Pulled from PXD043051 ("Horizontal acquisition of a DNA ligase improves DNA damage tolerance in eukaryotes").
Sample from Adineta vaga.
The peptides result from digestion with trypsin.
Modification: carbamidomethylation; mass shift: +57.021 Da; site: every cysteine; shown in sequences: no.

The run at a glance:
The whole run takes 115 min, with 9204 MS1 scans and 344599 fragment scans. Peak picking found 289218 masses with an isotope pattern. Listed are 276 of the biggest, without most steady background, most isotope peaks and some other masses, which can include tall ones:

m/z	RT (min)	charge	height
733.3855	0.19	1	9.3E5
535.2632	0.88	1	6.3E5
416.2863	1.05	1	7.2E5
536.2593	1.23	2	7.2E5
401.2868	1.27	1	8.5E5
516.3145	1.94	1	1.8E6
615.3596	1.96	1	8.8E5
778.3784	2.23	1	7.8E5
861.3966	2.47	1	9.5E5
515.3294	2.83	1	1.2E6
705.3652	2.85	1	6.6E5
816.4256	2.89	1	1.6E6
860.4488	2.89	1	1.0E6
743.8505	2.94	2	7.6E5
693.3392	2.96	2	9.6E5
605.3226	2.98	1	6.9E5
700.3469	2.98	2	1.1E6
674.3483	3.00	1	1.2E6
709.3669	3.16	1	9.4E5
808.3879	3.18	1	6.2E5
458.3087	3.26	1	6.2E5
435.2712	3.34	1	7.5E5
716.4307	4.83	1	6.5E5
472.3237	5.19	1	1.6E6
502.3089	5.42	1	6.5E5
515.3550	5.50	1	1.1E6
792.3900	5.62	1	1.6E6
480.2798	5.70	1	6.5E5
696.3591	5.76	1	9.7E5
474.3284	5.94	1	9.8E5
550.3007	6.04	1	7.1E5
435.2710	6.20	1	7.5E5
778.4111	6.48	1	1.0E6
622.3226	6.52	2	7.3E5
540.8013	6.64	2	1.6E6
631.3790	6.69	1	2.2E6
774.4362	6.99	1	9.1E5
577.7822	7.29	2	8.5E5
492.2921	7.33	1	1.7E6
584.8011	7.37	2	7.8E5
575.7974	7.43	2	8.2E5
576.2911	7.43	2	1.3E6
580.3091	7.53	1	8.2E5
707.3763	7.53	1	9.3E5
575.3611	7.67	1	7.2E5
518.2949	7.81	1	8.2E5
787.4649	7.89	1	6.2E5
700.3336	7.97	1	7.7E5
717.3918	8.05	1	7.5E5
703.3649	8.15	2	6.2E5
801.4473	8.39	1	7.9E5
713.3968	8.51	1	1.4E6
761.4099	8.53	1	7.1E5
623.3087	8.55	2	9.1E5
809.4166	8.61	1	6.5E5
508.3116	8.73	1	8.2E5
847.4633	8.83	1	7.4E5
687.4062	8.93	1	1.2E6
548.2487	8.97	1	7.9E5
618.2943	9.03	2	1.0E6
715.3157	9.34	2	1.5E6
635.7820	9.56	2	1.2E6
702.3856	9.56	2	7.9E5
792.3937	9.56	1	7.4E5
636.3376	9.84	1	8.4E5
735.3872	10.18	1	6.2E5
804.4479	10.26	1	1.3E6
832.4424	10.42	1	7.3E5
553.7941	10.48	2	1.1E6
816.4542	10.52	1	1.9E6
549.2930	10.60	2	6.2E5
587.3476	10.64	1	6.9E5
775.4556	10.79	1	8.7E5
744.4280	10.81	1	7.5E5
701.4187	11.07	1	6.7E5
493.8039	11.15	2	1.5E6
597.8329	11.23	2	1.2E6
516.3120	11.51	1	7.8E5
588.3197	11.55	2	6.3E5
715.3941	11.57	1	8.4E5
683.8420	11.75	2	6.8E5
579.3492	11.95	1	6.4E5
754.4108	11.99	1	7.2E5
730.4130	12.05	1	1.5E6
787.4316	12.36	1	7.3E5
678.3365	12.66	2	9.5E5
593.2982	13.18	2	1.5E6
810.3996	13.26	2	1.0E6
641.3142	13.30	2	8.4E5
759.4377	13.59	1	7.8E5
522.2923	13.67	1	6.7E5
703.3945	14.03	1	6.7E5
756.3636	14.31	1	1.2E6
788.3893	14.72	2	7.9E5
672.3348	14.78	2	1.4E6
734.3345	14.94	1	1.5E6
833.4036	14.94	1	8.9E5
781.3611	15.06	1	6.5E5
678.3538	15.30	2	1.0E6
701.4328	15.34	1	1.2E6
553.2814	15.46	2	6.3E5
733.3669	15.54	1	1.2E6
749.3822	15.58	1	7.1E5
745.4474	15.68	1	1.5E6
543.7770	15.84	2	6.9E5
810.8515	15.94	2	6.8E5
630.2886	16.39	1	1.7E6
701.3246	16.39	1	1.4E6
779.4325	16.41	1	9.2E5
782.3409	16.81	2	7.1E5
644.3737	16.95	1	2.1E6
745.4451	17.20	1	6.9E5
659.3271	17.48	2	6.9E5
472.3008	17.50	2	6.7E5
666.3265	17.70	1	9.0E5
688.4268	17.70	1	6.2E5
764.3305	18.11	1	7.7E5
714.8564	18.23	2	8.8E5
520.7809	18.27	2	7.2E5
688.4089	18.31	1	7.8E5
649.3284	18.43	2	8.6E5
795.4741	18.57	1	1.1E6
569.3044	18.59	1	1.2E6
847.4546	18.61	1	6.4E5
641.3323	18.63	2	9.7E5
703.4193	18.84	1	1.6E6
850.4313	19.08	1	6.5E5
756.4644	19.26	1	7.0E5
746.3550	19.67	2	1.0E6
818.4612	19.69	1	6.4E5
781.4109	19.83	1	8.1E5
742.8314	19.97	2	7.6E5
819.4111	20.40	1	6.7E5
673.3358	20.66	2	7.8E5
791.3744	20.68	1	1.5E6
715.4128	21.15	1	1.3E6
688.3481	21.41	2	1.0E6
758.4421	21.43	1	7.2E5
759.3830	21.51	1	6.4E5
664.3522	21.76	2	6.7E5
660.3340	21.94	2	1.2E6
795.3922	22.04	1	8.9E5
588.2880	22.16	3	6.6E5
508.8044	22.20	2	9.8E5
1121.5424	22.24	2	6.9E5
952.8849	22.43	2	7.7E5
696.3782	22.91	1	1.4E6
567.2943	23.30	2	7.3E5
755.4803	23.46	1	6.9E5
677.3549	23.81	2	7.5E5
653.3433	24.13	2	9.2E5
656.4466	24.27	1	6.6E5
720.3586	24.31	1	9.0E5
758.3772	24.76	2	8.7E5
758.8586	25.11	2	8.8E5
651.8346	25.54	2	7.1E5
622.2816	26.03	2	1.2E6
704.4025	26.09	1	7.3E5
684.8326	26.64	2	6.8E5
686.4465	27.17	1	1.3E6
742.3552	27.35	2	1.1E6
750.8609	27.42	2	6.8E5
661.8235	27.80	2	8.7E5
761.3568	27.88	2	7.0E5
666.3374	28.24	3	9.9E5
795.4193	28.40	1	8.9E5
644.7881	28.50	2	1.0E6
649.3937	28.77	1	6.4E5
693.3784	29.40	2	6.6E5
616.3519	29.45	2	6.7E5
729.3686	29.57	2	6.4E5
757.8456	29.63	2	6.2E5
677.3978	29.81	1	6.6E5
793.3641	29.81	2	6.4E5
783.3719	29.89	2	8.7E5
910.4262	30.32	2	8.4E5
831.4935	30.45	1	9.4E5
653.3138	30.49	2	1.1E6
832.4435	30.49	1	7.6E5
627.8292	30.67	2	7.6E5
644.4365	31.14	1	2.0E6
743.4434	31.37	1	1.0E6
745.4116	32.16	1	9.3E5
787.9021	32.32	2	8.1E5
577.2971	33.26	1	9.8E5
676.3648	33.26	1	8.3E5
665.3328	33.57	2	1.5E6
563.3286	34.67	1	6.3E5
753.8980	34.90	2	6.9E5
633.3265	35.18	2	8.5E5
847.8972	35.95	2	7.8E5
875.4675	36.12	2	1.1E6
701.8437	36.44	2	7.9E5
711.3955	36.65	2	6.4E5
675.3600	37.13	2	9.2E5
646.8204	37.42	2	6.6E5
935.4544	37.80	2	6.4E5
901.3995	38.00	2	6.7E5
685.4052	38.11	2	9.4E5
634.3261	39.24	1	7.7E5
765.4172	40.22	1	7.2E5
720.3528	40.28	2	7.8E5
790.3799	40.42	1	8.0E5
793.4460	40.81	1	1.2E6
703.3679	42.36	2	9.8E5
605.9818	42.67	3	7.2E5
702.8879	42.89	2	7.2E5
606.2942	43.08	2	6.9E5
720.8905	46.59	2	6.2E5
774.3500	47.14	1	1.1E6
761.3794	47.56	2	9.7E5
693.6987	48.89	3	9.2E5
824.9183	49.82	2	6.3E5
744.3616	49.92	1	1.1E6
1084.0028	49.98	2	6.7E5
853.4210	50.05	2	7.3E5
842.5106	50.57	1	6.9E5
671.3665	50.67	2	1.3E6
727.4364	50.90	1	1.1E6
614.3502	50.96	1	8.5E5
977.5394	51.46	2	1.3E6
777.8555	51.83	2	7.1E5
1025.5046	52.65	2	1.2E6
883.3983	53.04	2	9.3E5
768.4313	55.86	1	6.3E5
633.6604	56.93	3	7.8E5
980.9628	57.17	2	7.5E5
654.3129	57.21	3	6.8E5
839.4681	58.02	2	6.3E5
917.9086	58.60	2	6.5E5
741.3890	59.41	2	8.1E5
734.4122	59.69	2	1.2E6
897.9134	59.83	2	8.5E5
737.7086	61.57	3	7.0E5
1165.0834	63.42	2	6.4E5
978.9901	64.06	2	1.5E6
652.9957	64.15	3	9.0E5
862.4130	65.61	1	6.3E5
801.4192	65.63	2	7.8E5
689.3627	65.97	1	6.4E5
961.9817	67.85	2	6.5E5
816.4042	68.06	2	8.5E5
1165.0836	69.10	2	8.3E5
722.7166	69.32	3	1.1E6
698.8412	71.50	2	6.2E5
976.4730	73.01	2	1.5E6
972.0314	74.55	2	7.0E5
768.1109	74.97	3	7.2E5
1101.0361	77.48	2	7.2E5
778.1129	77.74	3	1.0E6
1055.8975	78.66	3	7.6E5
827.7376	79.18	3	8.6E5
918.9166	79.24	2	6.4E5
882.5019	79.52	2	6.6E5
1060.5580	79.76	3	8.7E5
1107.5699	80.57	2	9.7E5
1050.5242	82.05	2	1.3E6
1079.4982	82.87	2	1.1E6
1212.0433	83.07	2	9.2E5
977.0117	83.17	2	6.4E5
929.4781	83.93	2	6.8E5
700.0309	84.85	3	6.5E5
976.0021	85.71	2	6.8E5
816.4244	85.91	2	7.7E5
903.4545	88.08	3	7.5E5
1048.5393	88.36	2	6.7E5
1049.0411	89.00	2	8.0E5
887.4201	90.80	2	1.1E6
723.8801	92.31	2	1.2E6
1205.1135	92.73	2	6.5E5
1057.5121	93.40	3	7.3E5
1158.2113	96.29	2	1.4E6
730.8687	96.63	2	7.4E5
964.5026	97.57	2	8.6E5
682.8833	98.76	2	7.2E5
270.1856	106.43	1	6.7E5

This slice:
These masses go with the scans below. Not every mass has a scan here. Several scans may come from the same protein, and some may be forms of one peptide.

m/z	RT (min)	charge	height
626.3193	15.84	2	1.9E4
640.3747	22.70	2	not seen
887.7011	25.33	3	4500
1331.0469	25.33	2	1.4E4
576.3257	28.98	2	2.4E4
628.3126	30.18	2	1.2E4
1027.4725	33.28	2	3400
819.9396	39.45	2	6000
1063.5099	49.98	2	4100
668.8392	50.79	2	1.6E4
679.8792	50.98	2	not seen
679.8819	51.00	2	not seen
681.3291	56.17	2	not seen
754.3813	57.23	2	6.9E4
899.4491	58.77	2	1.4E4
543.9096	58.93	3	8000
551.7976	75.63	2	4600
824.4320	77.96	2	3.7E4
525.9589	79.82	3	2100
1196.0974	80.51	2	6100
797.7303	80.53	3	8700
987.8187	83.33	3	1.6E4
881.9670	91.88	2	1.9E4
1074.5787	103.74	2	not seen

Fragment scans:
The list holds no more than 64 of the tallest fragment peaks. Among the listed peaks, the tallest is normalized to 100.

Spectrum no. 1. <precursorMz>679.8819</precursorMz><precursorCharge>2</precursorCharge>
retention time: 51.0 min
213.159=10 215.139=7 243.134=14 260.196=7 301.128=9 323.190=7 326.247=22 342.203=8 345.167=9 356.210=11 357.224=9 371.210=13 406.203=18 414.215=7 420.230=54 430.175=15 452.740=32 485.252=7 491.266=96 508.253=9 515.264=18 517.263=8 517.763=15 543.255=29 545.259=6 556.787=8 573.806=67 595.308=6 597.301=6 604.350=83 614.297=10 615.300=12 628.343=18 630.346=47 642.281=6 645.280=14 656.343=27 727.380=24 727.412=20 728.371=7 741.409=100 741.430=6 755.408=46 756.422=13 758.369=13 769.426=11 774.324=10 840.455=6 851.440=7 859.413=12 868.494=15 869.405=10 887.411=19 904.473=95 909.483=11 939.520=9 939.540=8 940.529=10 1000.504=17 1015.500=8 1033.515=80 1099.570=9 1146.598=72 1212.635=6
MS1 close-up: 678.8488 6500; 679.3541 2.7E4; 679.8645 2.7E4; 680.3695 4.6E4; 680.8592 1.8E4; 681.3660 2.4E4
Peak annotations: -
Rank 1: none found

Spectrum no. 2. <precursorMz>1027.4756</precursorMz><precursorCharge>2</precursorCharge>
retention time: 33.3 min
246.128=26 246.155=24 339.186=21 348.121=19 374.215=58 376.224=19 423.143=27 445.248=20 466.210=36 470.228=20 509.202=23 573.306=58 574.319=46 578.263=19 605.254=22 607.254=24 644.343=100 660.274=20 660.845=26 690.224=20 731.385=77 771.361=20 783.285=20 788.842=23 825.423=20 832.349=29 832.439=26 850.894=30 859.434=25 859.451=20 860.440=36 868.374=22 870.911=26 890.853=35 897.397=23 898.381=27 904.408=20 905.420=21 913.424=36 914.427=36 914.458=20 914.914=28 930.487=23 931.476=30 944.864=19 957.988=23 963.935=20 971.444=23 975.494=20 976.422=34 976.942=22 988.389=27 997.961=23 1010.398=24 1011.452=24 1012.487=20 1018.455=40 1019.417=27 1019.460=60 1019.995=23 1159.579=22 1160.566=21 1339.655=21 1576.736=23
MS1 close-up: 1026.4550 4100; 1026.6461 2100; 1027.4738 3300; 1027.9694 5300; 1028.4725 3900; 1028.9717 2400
Peak annotations: -
Rank 1: none found

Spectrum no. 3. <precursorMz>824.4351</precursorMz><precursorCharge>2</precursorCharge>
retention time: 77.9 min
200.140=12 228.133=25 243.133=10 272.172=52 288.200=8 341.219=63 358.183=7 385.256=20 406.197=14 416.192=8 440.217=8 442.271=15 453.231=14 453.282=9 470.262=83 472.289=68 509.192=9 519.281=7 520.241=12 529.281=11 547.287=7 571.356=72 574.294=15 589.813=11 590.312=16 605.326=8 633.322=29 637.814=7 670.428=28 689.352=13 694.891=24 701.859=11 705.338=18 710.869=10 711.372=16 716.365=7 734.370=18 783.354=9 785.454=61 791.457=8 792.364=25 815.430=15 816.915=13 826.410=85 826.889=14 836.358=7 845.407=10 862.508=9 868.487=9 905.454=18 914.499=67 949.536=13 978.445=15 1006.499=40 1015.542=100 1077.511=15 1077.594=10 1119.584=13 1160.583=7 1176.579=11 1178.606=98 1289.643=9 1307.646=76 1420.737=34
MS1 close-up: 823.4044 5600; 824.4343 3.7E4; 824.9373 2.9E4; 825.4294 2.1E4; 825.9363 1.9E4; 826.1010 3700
Peak annotations: 272.172 -> y2 +PR | 385.256 -> y3 +I | 472.289 -> y4 +S | 571.356 -> y5 +V | 670.428 -> y6 +V | 785.454 -> y7 +D | 914.499 -> y8 +E | 1015.542 -> y9 +T | 1178.606 -> y10 +Y | 589.813 -> y10^2 | 1307.646 -> y11 +E | 1420.737 -> y12 +L | 710.869 -> y12^2 | 228.133 -> b2 +NI | 341.219 -> b3 +L | 470.262 -> b4 +E | 633.322 -> b5 +Y | 734.370 -> b6 +T | 978.445 -> b8 +ED | 1077.511 -> b9 +V | 1176.579 -> b10 +V | 1160.583 -> y10-H2O | 1289.643 -> y11-H2O | 701.859 -> y12-H2O^2 | 453.231 -> b4-NH3 | 716.365 -> b6-H2O | 845.407 -> b7-H2O | 200.140 -> a2 | 605.326 -> a5 | 815.430 -> prec-H2O^2 | 243.133 -> int. LE | 406.197 -> int. LEY | 509.192 -> int. YTED | 519.281 -> int. ILEY | 590.312 -> y10^2 isotope | 711.372 -> y12^2 isotope
Rank 1: NILEYTEDVVSIPR
Confidence: confident
Other contenders: none in contention
From: Agenet-like domain-containing protein (JYZ213_LOCUS15514, A0A814GAY6, Adineta steineri)

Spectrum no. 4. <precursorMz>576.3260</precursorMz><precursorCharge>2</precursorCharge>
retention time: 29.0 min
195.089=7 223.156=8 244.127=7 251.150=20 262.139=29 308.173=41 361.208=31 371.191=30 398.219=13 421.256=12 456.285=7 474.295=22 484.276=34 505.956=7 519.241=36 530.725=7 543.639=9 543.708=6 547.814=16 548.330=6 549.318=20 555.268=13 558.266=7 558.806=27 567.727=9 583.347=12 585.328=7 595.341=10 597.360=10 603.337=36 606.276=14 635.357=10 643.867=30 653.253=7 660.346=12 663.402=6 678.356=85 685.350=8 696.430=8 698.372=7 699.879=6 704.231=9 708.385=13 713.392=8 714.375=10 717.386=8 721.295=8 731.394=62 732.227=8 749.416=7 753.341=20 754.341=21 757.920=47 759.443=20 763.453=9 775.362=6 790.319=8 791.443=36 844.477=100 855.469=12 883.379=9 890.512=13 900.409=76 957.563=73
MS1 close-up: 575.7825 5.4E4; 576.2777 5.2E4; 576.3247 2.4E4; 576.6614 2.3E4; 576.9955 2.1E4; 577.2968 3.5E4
Peak annotations: 262.139 -> y2 +DK | 361.208 -> y3 +V | 474.295 -> y4 +I | 603.337 -> y5 +E | 731.394 -> y6 +Q | 844.477 -> y7 +I | 957.563 -> y8 +L | 547.814 -> y9^2 +H | 195.089 -> b2 +GH | 308.173 -> b3 +L | 421.256 -> b4 +I | 549.318 -> b5 +Q | 678.356 -> b6 +E | 791.443 -> b7 +I | 890.512 -> b8 +V | 244.127 -> y2-H2O | 456.285 -> y4-H2O | 585.328 -> y5-H2O | 713.392 -> y6-H2O | 714.375 -> y6-NH3 | 660.346 -> b6-H2O | 223.156 -> int. HL-CO | 251.150 -> int. HL | 371.191 -> int. IQE | 484.276 -> int. LIQE
Rank 1: GHLIQEIVDK
Confidence: likely
Other contenders: GHIIQEIVDK (unlikely)
Leucine and isoleucine cannot be told apart here.
From: Agenet-like domain-containing protein (JYZ213_LOCUS15514, A0A814GAY6, Adineta steineri)

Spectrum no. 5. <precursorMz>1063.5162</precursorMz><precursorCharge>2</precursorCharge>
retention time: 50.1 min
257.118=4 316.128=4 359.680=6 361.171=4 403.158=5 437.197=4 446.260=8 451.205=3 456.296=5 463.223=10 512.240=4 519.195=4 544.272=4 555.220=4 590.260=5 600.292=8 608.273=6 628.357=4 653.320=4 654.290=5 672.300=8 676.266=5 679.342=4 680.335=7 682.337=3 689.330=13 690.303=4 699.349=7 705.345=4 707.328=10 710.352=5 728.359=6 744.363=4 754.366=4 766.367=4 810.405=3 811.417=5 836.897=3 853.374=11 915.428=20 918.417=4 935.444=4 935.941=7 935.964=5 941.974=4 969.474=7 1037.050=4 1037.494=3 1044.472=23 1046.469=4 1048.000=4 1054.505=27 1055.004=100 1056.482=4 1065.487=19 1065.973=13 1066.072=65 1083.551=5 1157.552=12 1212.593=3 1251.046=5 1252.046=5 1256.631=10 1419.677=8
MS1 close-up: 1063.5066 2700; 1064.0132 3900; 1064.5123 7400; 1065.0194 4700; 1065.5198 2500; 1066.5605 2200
Peak annotations: 463.223 -> y5 | 600.292 -> y6 +H | 699.349 -> y7 +V | 915.428 -> y9 +SE | 1044.472 -> y10 +E | 1157.552 -> y11 +L | 1256.631 -> y12 +V | 1419.677 -> y13 +Y | 710.352 -> y13^2 | 810.405 -> y15^2 +TV | 935.444 -> y17^2 +YS | 608.273 -> b5 | 707.328 -> b6 +V | 969.474 -> b8 +YV | 682.337 -> y7-NH3 | 403.158 -> b3-NH3 | 590.260 -> b5-H2O | 689.330 -> b6-H2O | 690.303 -> b6-NH3 | 853.374 -> b7-NH3 | 679.342 -> a6 | 1054.505 -> prec-H2O^2 | 1055.004 -> prec-NH3^2 | 935.941 -> y17^2 isotope
Rank 1: QQYSTVYVLESEVHSSGGR
Confidence: confident
Other contenders: none in contention
From: Fucosyltransferase (XAT740_LOCUS17435, A0A814MS45, Adineta ricciae)

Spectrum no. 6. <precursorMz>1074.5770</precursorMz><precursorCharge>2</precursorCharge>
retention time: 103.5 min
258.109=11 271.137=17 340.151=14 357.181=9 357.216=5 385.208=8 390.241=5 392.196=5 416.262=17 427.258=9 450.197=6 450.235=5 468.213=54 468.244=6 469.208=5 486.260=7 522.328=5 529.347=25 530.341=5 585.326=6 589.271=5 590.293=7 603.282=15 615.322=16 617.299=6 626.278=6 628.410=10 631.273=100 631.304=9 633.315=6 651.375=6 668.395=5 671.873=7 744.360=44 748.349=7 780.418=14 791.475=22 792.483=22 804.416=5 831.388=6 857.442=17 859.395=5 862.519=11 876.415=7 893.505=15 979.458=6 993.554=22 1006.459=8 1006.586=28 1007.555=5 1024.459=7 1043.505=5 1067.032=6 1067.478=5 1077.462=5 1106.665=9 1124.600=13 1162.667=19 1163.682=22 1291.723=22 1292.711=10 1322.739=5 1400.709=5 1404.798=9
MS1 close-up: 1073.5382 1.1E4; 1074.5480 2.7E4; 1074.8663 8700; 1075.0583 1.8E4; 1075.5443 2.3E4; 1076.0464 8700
Peak annotations: 522.328 -> y4 | 651.375 -> y5 +E | 780.418 -> y6 +E | 893.505 -> y7 +I | 1006.586 -> y8 +L | 1162.667 -> y10 +GV | 1291.723 -> y11 +E | 1404.798 -> y12 +I | 340.151 -> b3 +[-17.0265]-QVE | 468.213 -> b4 +Q | 631.273 -> b5 +Y | 744.360 -> b6 +L | 857.442 -> b7 +I | 1043.505 -> b9 +EG | 450.197 -> b4-H2O | 603.282 -> a5 | 258.109 -> int. EQ | 357.181 -> int. VEQ | 390.241 -> int. YLI
Rank 1: [-17.0265]-QVEQYLIEGVLIEEYVLK
Confidence: confident
Other contenders: none in contention
From: WASH complex subunit strumpellin (IZO911_LOCUS19563, A0A819I456, Adineta steineri)

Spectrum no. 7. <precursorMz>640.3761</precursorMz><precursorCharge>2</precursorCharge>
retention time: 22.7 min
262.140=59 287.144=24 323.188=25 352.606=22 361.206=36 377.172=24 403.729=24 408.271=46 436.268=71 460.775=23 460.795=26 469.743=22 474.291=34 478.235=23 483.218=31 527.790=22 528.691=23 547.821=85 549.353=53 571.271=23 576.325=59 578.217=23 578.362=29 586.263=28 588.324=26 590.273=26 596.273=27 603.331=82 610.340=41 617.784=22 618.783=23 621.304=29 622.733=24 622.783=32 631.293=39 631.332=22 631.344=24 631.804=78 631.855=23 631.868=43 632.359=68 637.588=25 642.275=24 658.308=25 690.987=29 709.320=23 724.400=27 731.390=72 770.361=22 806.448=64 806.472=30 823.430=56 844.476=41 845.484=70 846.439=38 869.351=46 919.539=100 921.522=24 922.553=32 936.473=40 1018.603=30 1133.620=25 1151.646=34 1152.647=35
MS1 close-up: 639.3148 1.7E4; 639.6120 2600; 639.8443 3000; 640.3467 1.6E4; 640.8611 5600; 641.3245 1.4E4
Peak annotations: 262.140 -> y2 +DK | 361.206 -> y3 +V | 474.291 -> y4 +I | 603.331 -> y5 +E | 731.390 -> y6 +Q | 844.476 -> y7 +I | 547.821 -> y9^2 +HL | 1151.646 -> y10 +G | 576.325 -> y10^2 | 323.188 -> b3 +KGH | 436.268 -> b4 +L | 549.353 -> b5 +I | 806.448 -> b7 +QE | 403.729 -> b7^2 | 919.539 -> b8 +I | 1018.603 -> b9 +V | 1133.620 -> b10 +D | 408.271 -> a4 | 631.855 -> prec-NH3^2 | 1152.647 -> y10 isotope
Rank 1: KGHLIQEIVDK
Confidence: likely
Other contenders: KGHIIQEIVDK (unlikely)
Leucine and isoleucine cannot be told apart here.
From: Agenet-like domain-containing protein (JYZ213_LOCUS15514, A0A814GAY6, Adineta steineri)

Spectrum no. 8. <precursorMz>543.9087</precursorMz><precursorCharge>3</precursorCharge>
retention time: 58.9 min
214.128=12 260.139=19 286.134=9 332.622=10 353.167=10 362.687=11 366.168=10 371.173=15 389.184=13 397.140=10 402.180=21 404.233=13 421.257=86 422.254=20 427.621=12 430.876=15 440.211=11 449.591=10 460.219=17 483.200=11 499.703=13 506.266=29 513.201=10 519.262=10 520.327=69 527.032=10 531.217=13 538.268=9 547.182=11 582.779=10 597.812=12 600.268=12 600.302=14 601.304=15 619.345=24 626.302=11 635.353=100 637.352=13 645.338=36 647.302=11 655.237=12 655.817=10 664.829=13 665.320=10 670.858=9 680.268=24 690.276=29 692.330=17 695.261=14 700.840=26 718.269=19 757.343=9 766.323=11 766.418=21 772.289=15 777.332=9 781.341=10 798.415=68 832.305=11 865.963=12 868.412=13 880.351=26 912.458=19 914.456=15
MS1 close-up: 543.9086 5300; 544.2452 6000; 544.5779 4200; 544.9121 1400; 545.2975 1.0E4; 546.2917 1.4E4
Peak annotations: 421.257 -> y3 +FVR | 520.327 -> y4 +V | 635.353 -> y5 +D | 798.415 -> y6 +Y | 912.458 -> y7 +N | 506.266 -> y8^2 +V | 600.302 -> y10^2 +GM | 664.829 -> y11^2 +E | 718.269 -> b7 | 832.305 -> b8 +N | 404.233 -> y3-NH3 | 655.817 -> y11-H2O^2 | 690.276 -> a7 | 402.180 -> int. GMVN
Rank 1: DDAEGMVNYDVFVR
Confidence: likely
Other contenders: none in contention

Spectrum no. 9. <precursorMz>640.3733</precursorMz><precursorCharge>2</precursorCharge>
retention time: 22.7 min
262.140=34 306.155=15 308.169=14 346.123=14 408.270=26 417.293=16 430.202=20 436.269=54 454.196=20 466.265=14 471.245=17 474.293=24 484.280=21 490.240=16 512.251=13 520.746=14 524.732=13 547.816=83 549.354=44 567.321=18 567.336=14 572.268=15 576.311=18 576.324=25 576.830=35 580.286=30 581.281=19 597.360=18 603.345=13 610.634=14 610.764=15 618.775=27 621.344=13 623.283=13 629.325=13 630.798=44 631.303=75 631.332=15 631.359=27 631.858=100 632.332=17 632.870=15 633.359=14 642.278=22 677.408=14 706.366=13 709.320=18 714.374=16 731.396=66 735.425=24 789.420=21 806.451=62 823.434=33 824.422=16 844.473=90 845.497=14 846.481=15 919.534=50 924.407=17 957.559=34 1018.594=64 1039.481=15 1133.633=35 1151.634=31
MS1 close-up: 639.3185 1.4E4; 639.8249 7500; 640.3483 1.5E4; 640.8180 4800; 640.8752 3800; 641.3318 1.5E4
Peak annotations: 262.140 -> y2 +DK | 474.293 -> y4 +IV | 603.345 -> y5 +E | 731.396 -> y6 +Q | 844.473 -> y7 +I | 957.559 -> y8 +L | 547.816 -> y9^2 +H | 1151.634 -> y10 +G | 576.324 -> y10^2 | 436.269 -> b4 | 549.354 -> b5 +I | 677.408 -> b6 +Q | 806.451 -> b7 +E | 919.534 -> b8 +I | 1018.594 -> b9 +V | 1133.633 -> b10 +D | 567.321 -> b10^2 | 714.374 -> y6-NH3 | 306.155 -> b3-NH3 | 789.420 -> b7-NH3 | 408.270 -> a4 | 631.359 -> prec-H2O^2 | 631.858 -> prec-NH3^2 | 576.830 -> y10^2 isotope
Rank 1: KGHLIQEIVDK
Confidence: likely
Other contenders: KGHIIQEIVDK (unlikely)
Leucine and isoleucine cannot be told apart here.
From: Agenet-like domain-containing protein (JYZ213_LOCUS15514, A0A814GAY6, Adineta steineri)

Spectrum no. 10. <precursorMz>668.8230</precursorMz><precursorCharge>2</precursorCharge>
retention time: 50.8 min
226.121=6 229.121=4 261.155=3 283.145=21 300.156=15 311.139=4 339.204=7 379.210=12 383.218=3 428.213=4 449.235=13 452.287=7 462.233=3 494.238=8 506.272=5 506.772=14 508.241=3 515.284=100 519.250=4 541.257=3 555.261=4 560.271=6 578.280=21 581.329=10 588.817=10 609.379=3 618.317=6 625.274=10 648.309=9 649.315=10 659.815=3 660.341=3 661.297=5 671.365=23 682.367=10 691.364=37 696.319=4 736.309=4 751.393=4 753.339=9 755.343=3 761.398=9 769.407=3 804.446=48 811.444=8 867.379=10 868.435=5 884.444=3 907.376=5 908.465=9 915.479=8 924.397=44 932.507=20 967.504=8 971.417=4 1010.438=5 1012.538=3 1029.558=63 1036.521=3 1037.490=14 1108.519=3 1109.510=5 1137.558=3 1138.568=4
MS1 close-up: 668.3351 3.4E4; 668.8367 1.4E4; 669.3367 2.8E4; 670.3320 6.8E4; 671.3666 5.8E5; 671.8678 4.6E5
Peak annotations: 379.210 -> y3 +GFR | 494.238 -> y4 +D | 625.274 -> y5 +M | 753.339 -> y6 +Q | 867.379 -> y7 +N | 924.397 -> y8 +G | 1037.490 -> y9 +L | 519.250 -> y9^2 | 1108.519 -> y10 +A | 229.121 -> b2 +LD | 300.156 -> b3 +A | 736.309 -> y6-NH3 | 907.376 -> y8-NH3 | 659.815 -> prec-H2O^2
Rank 1: LDALGNQMDGFR
Confidence: confident
Other contenders: none in contention
From: WASH complex subunit strumpellin (IZO911_LOCUS19563, A0A819I456, Adineta steineri)

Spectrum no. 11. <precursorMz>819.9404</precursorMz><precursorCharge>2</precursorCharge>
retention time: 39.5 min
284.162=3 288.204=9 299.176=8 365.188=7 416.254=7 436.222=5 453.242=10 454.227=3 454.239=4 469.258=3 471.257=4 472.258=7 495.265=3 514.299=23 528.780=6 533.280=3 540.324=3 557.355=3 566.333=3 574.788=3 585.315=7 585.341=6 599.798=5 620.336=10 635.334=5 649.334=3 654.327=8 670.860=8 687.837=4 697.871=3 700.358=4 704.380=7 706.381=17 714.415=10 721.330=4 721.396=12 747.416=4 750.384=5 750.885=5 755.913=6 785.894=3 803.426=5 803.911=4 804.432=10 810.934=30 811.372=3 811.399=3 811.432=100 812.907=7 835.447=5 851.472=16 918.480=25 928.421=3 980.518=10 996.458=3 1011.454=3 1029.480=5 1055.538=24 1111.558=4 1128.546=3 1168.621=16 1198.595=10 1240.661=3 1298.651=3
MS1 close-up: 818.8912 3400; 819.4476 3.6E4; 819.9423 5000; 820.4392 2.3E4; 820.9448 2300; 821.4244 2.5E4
Peak annotations: 533.280 -> y4 | 747.416 -> y6 +LT | 804.432 -> y7 +G | 918.480 -> y8 +N | 1055.538 -> y9 +H | 1168.621 -> y10 +L | 620.336 -> y11^2 +A | 670.860 -> y12^2 +T | 706.381 -> y13^2 +A | 755.913 -> y14^2 +V | 299.176 -> b3 +QVA | 471.257 -> b5 +TA | 721.396 -> b7 +LH | 835.447 -> b8 +N | 697.871 -> y13-NH3^2 | 453.242 -> b5-H2O | 454.227 -> b5-NH3 | 566.333 -> b6-H2O | 704.380 -> b7-NH3 | 810.934 -> prec-H2O^2 | 811.432 -> prec-NH3^2
Rank 1: QVATALHNGLTFNPR
Confidence: confident
Other contenders: none in contention
From: WASH complex subunit strumpellin (IZO911_LOCUS19563, A0A819I456, Adineta steineri)

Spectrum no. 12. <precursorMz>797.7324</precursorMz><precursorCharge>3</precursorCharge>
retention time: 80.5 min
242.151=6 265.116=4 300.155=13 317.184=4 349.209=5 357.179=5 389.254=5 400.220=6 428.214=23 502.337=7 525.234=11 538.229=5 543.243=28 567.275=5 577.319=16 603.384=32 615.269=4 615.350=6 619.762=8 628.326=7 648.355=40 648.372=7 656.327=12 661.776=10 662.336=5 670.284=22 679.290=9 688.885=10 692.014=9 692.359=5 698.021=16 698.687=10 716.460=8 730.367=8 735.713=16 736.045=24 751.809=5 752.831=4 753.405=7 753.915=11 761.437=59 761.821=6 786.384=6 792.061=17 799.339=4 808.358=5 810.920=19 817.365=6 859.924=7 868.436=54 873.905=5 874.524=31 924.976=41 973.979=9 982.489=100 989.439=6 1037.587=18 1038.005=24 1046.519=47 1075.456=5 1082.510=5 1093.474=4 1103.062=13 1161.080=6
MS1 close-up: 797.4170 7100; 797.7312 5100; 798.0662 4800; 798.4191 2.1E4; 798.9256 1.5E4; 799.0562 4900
Peak annotations: 389.254 -> y3 +LTR | 502.337 -> y4 +L | 603.384 -> y5 +T | 716.460 -> y6 +L | 615.350 -> y10^2 | 688.885 -> y11^2 +F | 753.405 -> y12^2 +E | 810.920 -> y13^2 +D | 868.436 -> y14^2 +D | 924.976 -> y15^2 +L | 982.489 -> y16^2 +D | 1046.519 -> y17^2 +Q | 1103.062 -> y18^2 +L | 735.713 -> y18^3 | 300.155 -> b3 +ADL | 428.214 -> b4 +Q | 543.243 -> b5 +D | 656.327 -> b6 +L | 859.924 -> y14-NH3^2 | 973.979 -> y16-NH3^2 | 1038.005 -> y17-NH3^2 | 525.234 -> b5-H2O | 400.220 -> a4 | 628.326 -> a6 | 792.061 -> prec-NH3^3 | 242.151 -> int. LQ | 357.179 -> int. DLQ | 736.045 -> y18^3 isotope
Rank 1: ADLQDLDDEFRENNLTLLTR
Confidence: confident
Other contenders: none in contention
From: WASH complex subunit strumpellin (IZO911_LOCUS19563, A0A819I456, Adineta steineri)

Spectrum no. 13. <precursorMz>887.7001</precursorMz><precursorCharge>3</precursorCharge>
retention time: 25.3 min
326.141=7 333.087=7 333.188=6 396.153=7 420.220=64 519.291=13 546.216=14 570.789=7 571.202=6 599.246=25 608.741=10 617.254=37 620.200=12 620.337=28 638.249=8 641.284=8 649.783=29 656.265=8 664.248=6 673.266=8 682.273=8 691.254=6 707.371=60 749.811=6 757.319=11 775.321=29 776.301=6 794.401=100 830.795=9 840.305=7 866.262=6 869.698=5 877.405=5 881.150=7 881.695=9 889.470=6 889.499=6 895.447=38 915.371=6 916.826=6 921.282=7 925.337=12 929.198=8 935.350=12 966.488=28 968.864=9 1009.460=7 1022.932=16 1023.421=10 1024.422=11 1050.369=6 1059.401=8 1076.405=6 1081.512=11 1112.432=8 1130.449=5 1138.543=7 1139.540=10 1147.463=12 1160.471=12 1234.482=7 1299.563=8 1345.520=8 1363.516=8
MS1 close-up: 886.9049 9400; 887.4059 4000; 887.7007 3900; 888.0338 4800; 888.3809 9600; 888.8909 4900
Peak annotations: 895.447 -> y9 | 966.488 -> y10 +A | 1081.512 -> y11 +D | 1138.543 -> y12 +G | 649.783 -> y13^2 +C | 915.371 -> y18^2 | 1022.932 -> y21^2 +GTG | 546.216 -> b6 | 617.254 -> b7 +A | 775.321 -> b9 +GT | 1076.405 -> b12 +GDE | 1147.463 -> b13 +A | 1234.482 -> b14 +S | 1363.516 -> b15 +E | 641.284 -> y13-NH3^2 | 326.141 -> b4-H2O | 599.246 -> b7-H2O | 656.265 -> b8-H2O | 757.319 -> b9-H2O | 1059.401 -> b12-NH3 | 1345.520 -> b15-H2O | 881.695 -> prec-H2O^3 | 333.087 -> int. CGD | 1139.540 -> y12 isotope
Rank 1: GGTQSDAGTGDEASECGDAASSTVSTSR
Confidence: probable
Other contenders: none in contention
From: Agenet-like domain-containing protein (JYZ213_LOCUS15514, A0A814GAY6, Adineta steineri)

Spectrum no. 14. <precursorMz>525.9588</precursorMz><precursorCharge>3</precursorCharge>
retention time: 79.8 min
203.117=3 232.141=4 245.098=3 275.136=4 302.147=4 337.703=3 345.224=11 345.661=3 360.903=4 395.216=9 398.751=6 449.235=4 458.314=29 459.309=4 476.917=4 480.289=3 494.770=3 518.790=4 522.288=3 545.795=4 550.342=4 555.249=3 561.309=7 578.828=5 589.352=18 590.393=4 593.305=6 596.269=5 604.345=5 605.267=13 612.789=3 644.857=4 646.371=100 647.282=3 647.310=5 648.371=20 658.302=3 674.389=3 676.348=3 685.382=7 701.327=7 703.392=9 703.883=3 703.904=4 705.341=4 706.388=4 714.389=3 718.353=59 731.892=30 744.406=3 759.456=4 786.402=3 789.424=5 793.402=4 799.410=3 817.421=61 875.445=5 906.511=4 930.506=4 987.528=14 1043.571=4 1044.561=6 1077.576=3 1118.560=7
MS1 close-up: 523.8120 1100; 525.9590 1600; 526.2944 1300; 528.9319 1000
Peak annotations: 232.141 -> y2 +GR | 345.224 -> y3 +I | 458.314 -> y4 +I | 589.352 -> y5 +M | 646.371 -> y6 +G | 759.456 -> y7 +I | 703.392 -> y12^2 | 731.892 -> y13^2 +G | 718.353 -> b6 | 817.421 -> b7 +V | 930.506 -> b8 +I | 987.528 -> b9 +G | 1118.560 -> b10 +M | 701.327 -> b6-NH3 | 799.410 -> b7-H2O | 789.424 -> a7
Rank 1: IGFREDVIGMIIGR
Confidence: confident
Other contenders: none in contention
From: WASH complex subunit strumpellin (IZO911_LOCUS19563, A0A819I456, Adineta steineri)

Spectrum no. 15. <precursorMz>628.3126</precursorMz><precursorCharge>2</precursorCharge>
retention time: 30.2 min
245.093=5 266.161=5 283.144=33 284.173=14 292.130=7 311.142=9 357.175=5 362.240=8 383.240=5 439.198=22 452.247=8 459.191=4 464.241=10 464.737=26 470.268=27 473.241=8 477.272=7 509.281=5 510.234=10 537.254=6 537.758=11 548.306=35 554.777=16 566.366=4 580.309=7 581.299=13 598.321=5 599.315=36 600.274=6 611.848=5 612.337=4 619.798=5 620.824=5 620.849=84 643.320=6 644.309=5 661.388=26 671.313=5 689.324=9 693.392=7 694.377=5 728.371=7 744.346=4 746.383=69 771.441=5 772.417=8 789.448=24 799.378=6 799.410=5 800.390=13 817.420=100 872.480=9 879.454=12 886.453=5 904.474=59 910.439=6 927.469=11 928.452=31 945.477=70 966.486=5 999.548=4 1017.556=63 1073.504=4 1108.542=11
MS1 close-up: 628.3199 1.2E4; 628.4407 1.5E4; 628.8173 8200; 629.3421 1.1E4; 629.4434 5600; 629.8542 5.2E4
Peak annotations: 284.173 -> y2 +HK | 383.240 -> y3 +V | 470.268 -> y4 +S | 599.315 -> y5 +E | 746.383 -> y6 +F | 817.420 -> y7 +A | 945.477 -> y8 +Q | 473.241 -> y8^2 | 1108.542 -> y9 +Y | 554.777 -> y9^2 | 311.142 -> b2 +FY | 439.198 -> b3 +Q | 510.234 -> b4 +A | 266.161 -> y2-H2O | 581.299 -> y5-H2O | 728.371 -> y6-H2O | 799.410 -> y7-H2O | 800.390 -> y7-NH3 | 927.469 -> y8-H2O | 928.452 -> y8-NH3 | 464.241 -> y8-H2O^2 | 283.144 -> a2 | 619.798 -> prec-NH3^2 | 292.130 -> int. YQ
Rank 1: FYQAFESVHK
Confidence: confident
Other contenders: none in contention
From: a variant or close relative of WASH complex subunit strumpellin (IZO911_LOCUS19563, A0A819I456, Adineta steineri)

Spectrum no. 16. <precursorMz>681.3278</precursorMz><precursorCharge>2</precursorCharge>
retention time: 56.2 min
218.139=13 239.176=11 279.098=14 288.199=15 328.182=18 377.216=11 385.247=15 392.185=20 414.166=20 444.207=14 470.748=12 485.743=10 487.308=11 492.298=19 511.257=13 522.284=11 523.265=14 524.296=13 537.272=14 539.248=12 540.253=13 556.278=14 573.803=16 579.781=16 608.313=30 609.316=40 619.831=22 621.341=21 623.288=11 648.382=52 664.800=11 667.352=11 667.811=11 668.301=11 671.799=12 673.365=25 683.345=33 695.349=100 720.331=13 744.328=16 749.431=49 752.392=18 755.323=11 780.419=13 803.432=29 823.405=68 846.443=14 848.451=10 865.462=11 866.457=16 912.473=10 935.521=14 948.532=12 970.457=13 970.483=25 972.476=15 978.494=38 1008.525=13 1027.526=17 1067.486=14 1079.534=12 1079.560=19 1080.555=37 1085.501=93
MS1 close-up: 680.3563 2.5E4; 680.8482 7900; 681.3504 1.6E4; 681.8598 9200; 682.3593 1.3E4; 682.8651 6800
Peak annotations: 537.272 -> y4 | 608.313 -> y5 +A | 695.349 -> y6 +S | 823.405 -> y7 +Q | 970.483 -> y8 +F | 485.743 -> y8^2 | 1085.501 -> y9 +D | 392.185 -> b3 +IYD | 539.248 -> b4 +F | 1067.486 -> y9-H2O | 511.257 -> a4
Rank 1: IYDFQSAFQSR
Confidence: confident
Other contenders: none in contention
From: WASH complex subunit strumpellin (IZO911_LOCUS19563, A0A819I456, Adineta steineri)

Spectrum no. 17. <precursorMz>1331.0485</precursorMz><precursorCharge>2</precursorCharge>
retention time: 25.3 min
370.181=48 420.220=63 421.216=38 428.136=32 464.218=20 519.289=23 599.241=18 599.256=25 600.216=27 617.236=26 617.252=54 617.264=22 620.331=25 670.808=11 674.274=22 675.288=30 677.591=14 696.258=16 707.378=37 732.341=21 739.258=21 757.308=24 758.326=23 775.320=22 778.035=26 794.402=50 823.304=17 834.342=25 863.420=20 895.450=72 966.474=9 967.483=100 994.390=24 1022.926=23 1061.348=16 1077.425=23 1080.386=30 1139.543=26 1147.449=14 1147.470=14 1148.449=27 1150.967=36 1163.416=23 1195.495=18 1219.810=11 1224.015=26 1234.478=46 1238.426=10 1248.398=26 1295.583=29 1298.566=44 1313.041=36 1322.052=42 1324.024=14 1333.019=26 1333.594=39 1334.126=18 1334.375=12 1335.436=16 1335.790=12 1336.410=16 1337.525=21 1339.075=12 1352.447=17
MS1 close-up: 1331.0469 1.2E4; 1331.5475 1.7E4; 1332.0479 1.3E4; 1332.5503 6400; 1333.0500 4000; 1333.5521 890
Same neutral mass as scan 13, at another charge and at about the same time. The peaks in common include scan 13's b7, b9, b13, b14, y9, y10 and y21^2.
Peak annotations: 895.450 -> y9 | 966.474 -> y10 +A | 1298.566 -> y13 +CGD | 1022.926 -> y21^2 | 617.252 -> b7 | 674.274 -> b8 +G | 775.320 -> b9 +T | 1147.449 -> b13 | 1234.478 -> b14 +S | 1150.967 -> y24-NH3^2 | 599.241 -> b7-H2O | 757.308 -> b9-H2O | 1322.052 -> prec-H2O^2
Rank 1: GGTQSDAGTGDEASECGDAASSTVSTSR
Confidence: probable
Other contenders: none in contention
From: Agenet-like domain-containing protein (JYZ213_LOCUS15514, A0A814GAY6, Adineta steineri)

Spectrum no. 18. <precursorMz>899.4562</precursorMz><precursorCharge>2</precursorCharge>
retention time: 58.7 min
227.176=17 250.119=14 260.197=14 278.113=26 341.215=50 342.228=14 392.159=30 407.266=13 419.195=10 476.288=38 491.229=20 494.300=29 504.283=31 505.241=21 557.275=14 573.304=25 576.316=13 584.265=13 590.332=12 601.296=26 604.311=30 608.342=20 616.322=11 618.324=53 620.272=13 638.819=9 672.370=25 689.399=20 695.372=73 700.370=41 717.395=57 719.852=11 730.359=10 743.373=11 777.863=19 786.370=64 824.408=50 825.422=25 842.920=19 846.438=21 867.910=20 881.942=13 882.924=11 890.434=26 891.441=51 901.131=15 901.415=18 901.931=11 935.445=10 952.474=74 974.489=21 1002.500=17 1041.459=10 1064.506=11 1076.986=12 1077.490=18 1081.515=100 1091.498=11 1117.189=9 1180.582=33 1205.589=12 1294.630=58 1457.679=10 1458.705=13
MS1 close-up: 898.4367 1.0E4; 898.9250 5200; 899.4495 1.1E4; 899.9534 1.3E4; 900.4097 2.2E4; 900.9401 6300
Peak annotations: 260.197 -> y2 +LK | 407.266 -> y3 +F | 494.300 -> y4 +S | 608.342 -> y5 +N | 695.372 -> y6 +S | 824.408 -> y7 +E | 952.474 -> y8 +Q | 1081.515 -> y9 +E | 1180.582 -> y10 +V | 1294.630 -> y11 +N | 1457.679 -> y12 +Y | 786.370 -> y13^2 +N | 842.920 -> y14^2 +I | 227.176 -> b2 +II | 341.215 -> b3 +N | 504.283 -> b4 +Y | 618.324 -> b5 +N | 717.395 -> b6 +V | 846.438 -> b7 +E | 974.489 -> b8 +Q | 476.288 -> y4-H2O | 590.332 -> y5-H2O | 935.445 -> y8-NH3 | 638.819 -> y11-H2O^2 | 777.863 -> y13-NH3^2 | 601.296 -> b5-NH3 | 700.370 -> b6-NH3 | 689.399 -> a6 | 250.119 -> int. NY-CO | 278.113 -> int. NY | 392.159 -> int. NYN | 491.229 -> int. NYNV | 505.241 -> int. INYN
Rank 1: IINYNVEQESNSFLK
Confidence: confident
Other contenders: none in contention
From: WASH complex subunit strumpellin (IZO911_LOCUS19563, A0A819I456, Adineta steineri)

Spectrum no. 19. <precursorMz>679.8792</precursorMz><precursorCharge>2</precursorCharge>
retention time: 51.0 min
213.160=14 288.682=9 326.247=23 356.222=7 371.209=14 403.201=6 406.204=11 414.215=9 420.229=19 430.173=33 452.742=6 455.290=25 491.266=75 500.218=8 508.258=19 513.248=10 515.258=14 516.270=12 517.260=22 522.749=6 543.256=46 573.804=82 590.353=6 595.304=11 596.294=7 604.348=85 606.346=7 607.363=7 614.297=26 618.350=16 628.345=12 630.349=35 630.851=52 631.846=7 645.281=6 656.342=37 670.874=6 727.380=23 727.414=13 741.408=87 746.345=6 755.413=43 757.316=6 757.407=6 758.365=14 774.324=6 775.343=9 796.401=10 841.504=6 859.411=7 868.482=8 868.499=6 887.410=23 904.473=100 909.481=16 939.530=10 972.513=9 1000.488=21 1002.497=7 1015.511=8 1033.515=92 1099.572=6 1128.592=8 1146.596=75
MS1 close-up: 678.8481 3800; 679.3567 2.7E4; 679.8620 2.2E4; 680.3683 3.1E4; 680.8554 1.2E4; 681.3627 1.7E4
Peak annotations: -
Rank 1: unidentified

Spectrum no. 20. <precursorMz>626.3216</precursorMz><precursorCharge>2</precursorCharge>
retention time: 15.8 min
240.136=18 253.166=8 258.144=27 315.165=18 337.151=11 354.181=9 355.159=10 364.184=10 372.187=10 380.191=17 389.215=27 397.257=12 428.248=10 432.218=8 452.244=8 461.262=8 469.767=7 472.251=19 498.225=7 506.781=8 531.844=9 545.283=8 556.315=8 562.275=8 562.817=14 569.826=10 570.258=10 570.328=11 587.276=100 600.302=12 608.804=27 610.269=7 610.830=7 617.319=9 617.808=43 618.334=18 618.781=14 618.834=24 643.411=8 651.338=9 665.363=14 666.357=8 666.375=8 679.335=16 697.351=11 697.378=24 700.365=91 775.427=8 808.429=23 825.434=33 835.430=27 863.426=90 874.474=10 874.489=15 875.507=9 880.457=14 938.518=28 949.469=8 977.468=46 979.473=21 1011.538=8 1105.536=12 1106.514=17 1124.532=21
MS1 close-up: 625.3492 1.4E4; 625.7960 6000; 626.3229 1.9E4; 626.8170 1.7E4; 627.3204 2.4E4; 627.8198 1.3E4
Peak annotations: 389.215 -> y3 +NQK | 665.363 -> y5 +IY | 472.251 -> b4 | 587.276 -> b5 +D | 700.365 -> b6 +I | 863.426 -> b7 +Y | 432.218 -> b7^2 | 977.468 -> b8 +N | 1105.536 -> b9 +Q | 258.144 -> y2-NH3 | 372.187 -> y3-NH3 | 253.166 -> b2-NH3 | 570.258 -> b5-NH3 | 835.430 -> a7 | 949.469 -> a8 | 617.319 -> prec-H2O^2 | 617.808 -> prec-NH3^2
Rank 1: LRSDDIYNQK
Confidence: confident
Other contenders: none in contention
From: WASH complex subunit strumpellin (IZO911_LOCUS19563, A0A819I456, Adineta steineri)

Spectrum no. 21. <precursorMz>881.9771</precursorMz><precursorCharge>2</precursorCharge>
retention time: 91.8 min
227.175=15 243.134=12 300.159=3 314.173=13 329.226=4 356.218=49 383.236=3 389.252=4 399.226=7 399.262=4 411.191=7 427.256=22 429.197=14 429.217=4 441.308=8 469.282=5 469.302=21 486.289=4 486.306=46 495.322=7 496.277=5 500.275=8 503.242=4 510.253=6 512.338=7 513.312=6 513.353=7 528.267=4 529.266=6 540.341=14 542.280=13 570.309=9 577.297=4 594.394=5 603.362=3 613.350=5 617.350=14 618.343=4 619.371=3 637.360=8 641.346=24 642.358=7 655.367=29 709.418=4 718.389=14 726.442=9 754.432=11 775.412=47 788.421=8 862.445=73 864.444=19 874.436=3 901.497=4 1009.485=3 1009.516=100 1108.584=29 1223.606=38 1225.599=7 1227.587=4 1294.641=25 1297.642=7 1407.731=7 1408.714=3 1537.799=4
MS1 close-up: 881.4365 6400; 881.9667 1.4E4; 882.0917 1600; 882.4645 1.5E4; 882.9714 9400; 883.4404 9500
Peak annotations: 389.252 -> y3 +LTR | 486.306 -> y4 +P | 617.350 -> y5 +M | 718.389 -> y6 +T | 775.412 -> y7 +G | 862.445 -> y8 +S | 1009.516 -> y9 +F | 1108.584 -> y10 +V | 1223.606 -> y11 +D | 1294.641 -> y12 +A | 1407.731 -> y13 +L | 227.175 -> b2 +LI | 356.218 -> b3 +E | 469.302 -> b4 +L | 540.341 -> b5 +A | 655.367 -> b6 +D | 754.432 -> b7 +V | 901.497 -> b8 +F | 469.282 -> y4-NH3 | 637.360 -> b6-H2O | 441.308 -> a4 | 726.442 -> a7 | 243.134 -> int. IE | 314.173 -> int. ELA | 399.226 -> int. LADV | 427.256 -> int. IELA | 429.197 -> int. ELAD
Rank 1: LIELADVFSGTMPLTR
Confidence: confident
Other contenders: none in contention
From: WASH complex subunit strumpellin (IZO911_LOCUS19563, A0A819I456, Adineta steineri)

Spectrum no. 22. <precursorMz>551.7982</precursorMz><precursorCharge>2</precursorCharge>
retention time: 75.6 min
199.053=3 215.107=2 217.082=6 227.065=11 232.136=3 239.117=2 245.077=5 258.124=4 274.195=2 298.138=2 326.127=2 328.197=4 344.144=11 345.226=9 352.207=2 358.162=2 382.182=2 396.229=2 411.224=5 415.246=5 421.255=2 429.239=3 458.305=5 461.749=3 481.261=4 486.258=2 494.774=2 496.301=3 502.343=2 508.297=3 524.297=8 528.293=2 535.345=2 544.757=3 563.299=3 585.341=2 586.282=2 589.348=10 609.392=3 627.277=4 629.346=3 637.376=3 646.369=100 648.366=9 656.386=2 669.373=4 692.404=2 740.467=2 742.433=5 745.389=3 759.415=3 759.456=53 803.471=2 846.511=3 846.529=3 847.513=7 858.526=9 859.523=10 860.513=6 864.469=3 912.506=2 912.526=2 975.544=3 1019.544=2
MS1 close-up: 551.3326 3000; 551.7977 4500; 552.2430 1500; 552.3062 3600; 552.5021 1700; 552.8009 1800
Against scan 14, the neutral mass is about 473.27 Da lighter. Shared peaks include scan 14's y2, y3, y4, y5, y6 and y7. Shifted by that mass: scan 14's b6 to 245.077 (b2 here), b7 to 344.144 (b3 here).
Peak annotations: 232.136 -> y2 +GR | 345.226 -> y3 +I | 458.305 -> y4 +I | 589.348 -> y5 +M | 646.369 -> y6 +G | 759.456 -> y7 +I | 858.526 -> y8 +V | 245.077 -> b2 +ED | 344.144 -> b3 +V | 328.197 -> y3-NH3 | 629.346 -> y6-NH3 | 742.433 -> y7-NH3 | 421.255 -> y8-NH3^2 | 227.065 -> b2-H2O | 627.277 -> b6-H2O | 217.082 -> a2 | 859.523 -> y8 isotope
Rank 1: EDVIGMIIGR
Confidence: confident
Other contenders: none in contention
From: WASH complex subunit strumpellin (IZO911_LOCUS19563, A0A819I456, Adineta steineri)

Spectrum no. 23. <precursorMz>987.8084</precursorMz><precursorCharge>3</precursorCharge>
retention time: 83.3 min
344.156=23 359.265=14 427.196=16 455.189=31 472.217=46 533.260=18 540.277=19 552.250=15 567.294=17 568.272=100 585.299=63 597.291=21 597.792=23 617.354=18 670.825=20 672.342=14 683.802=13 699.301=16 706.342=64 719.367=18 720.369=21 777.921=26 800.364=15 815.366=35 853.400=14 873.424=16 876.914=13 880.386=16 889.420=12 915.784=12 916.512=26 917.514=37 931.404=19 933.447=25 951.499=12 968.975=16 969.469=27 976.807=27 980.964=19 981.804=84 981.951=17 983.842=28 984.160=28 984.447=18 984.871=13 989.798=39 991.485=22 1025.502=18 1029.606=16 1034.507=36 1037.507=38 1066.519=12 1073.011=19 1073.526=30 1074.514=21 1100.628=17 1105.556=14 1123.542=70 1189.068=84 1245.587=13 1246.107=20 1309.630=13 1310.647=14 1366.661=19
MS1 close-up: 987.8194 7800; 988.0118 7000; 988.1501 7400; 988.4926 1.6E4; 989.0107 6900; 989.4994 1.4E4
Peak annotations: 720.369 -> y6 | 980.964 -> y16^2 | 1037.507 -> y17^2 +L | 1073.011 -> y18^2 +A | 1123.542 -> y19^2 +T | 1189.068 -> y20^2 +M | 1309.630 -> y22^2 +QI | 873.424 -> y22^3 | 1366.661 -> y23^2 +N | 344.156 -> b3 +QTN | 472.217 -> b4 +Q | 585.299 -> b5 +I | 1245.587 -> b11 | 455.189 -> b4-NH3 | 567.294 -> b5-H2O | 568.272 -> b5-NH3 | 699.301 -> b6-NH3 | 800.364 -> b7-NH3 | 981.804 -> prec-H2O^3
Rank 1: QTNQIMTALDEVQQFHELDTNMQVK
Confidence: probable
Other contenders: none in contention
From: WASH complex subunit strumpellin (IZO911_LOCUS19563, A0A819I456, Adineta steineri)

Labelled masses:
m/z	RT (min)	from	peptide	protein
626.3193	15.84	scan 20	LRSDDIYNQK	WASH complex subunit strumpellin (A0A819I456)
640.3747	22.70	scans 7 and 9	KGHLIQEIVDK (I or L uncertain)	Agenet-like domain-containing protein (A0A814GAY6)
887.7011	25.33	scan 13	GGTQSDAGTGDEASECGDAASSTVSTSR	Agenet-like domain-containing protein (A0A814GAY6)
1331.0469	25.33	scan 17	GGTQSDAGTGDEASECGDAASSTVSTSR	Agenet-like domain-containing protein (A0A814GAY6)
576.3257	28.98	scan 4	GHLIQEIVDK (I or L uncertain)	Agenet-like domain-containing protein (A0A814GAY6)
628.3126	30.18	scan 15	FYQAFESVHK	a variant or close relative of WASH complex subunit strumpellin (A0A819I456)
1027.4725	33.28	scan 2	unassigned	-
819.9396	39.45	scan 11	QVATALHNGLTFNPR	WASH complex subunit strumpellin (A0A819I456)
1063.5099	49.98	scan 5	QQYSTVYVLESEVHSSGGR	Fucosyltransferase (A0A814MS45)
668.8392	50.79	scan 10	LDALGNQMDGFR	WASH complex subunit strumpellin (A0A819I456)
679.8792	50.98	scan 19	unassigned	-
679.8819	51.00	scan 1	unassigned	-
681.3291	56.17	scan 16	IYDFQSAFQSR	WASH complex subunit strumpellin (A0A819I456)
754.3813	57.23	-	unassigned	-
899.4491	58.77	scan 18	IINYNVEQESNSFLK	WASH complex subunit strumpellin (A0A819I456)
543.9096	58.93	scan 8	DDAEGMVNYDVFVR (uncertain)	-
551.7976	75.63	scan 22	EDVIGMIIGR	WASH complex subunit strumpellin (A0A819I456)
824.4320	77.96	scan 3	NILEYTEDVVSIPR	Agenet-like domain-containing protein (A0A814GAY6)
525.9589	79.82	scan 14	IGFREDVIGMIIGR	WASH complex subunit strumpellin (A0A819I456)
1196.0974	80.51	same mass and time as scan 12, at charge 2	ADLQDLDDEFRENNLTLLTR	WASH complex subunit strumpellin (A0A819I456)
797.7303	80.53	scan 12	ADLQDLDDEFRENNLTLLTR	WASH complex subunit strumpellin (A0A819I456)
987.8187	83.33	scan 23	QTNQIMTALDEVQQFHELDTNMQVK	WASH complex subunit strumpellin (A0A819I456)
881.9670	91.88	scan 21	LIELADVFSGTMPLTR	WASH complex subunit strumpellin (A0A819I456)
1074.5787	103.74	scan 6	[-17.0265]-QVEQYLIEGVLIEEYVLK	WASH complex subunit strumpellin (A0A819I456)

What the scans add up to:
- Scans 3, 4, 7, 9, 13 and 17: 4 peptides of Agenet-like domain-containing protein (JYZ213_LOCUS15514, A0A814GAY6, Adineta steineri). These scans cover residues 282-295, 305-315 and 555-582 of its 765 residues.
- Scans 6, 10, 11, 12, 14, 15, 16, 18, 20, 21, 22 and 23: 12 peptides of WASH complex subunit strumpellin (IZO911_LOCUS19563, A0A819I456, Adineta steineri) or of its close relatives.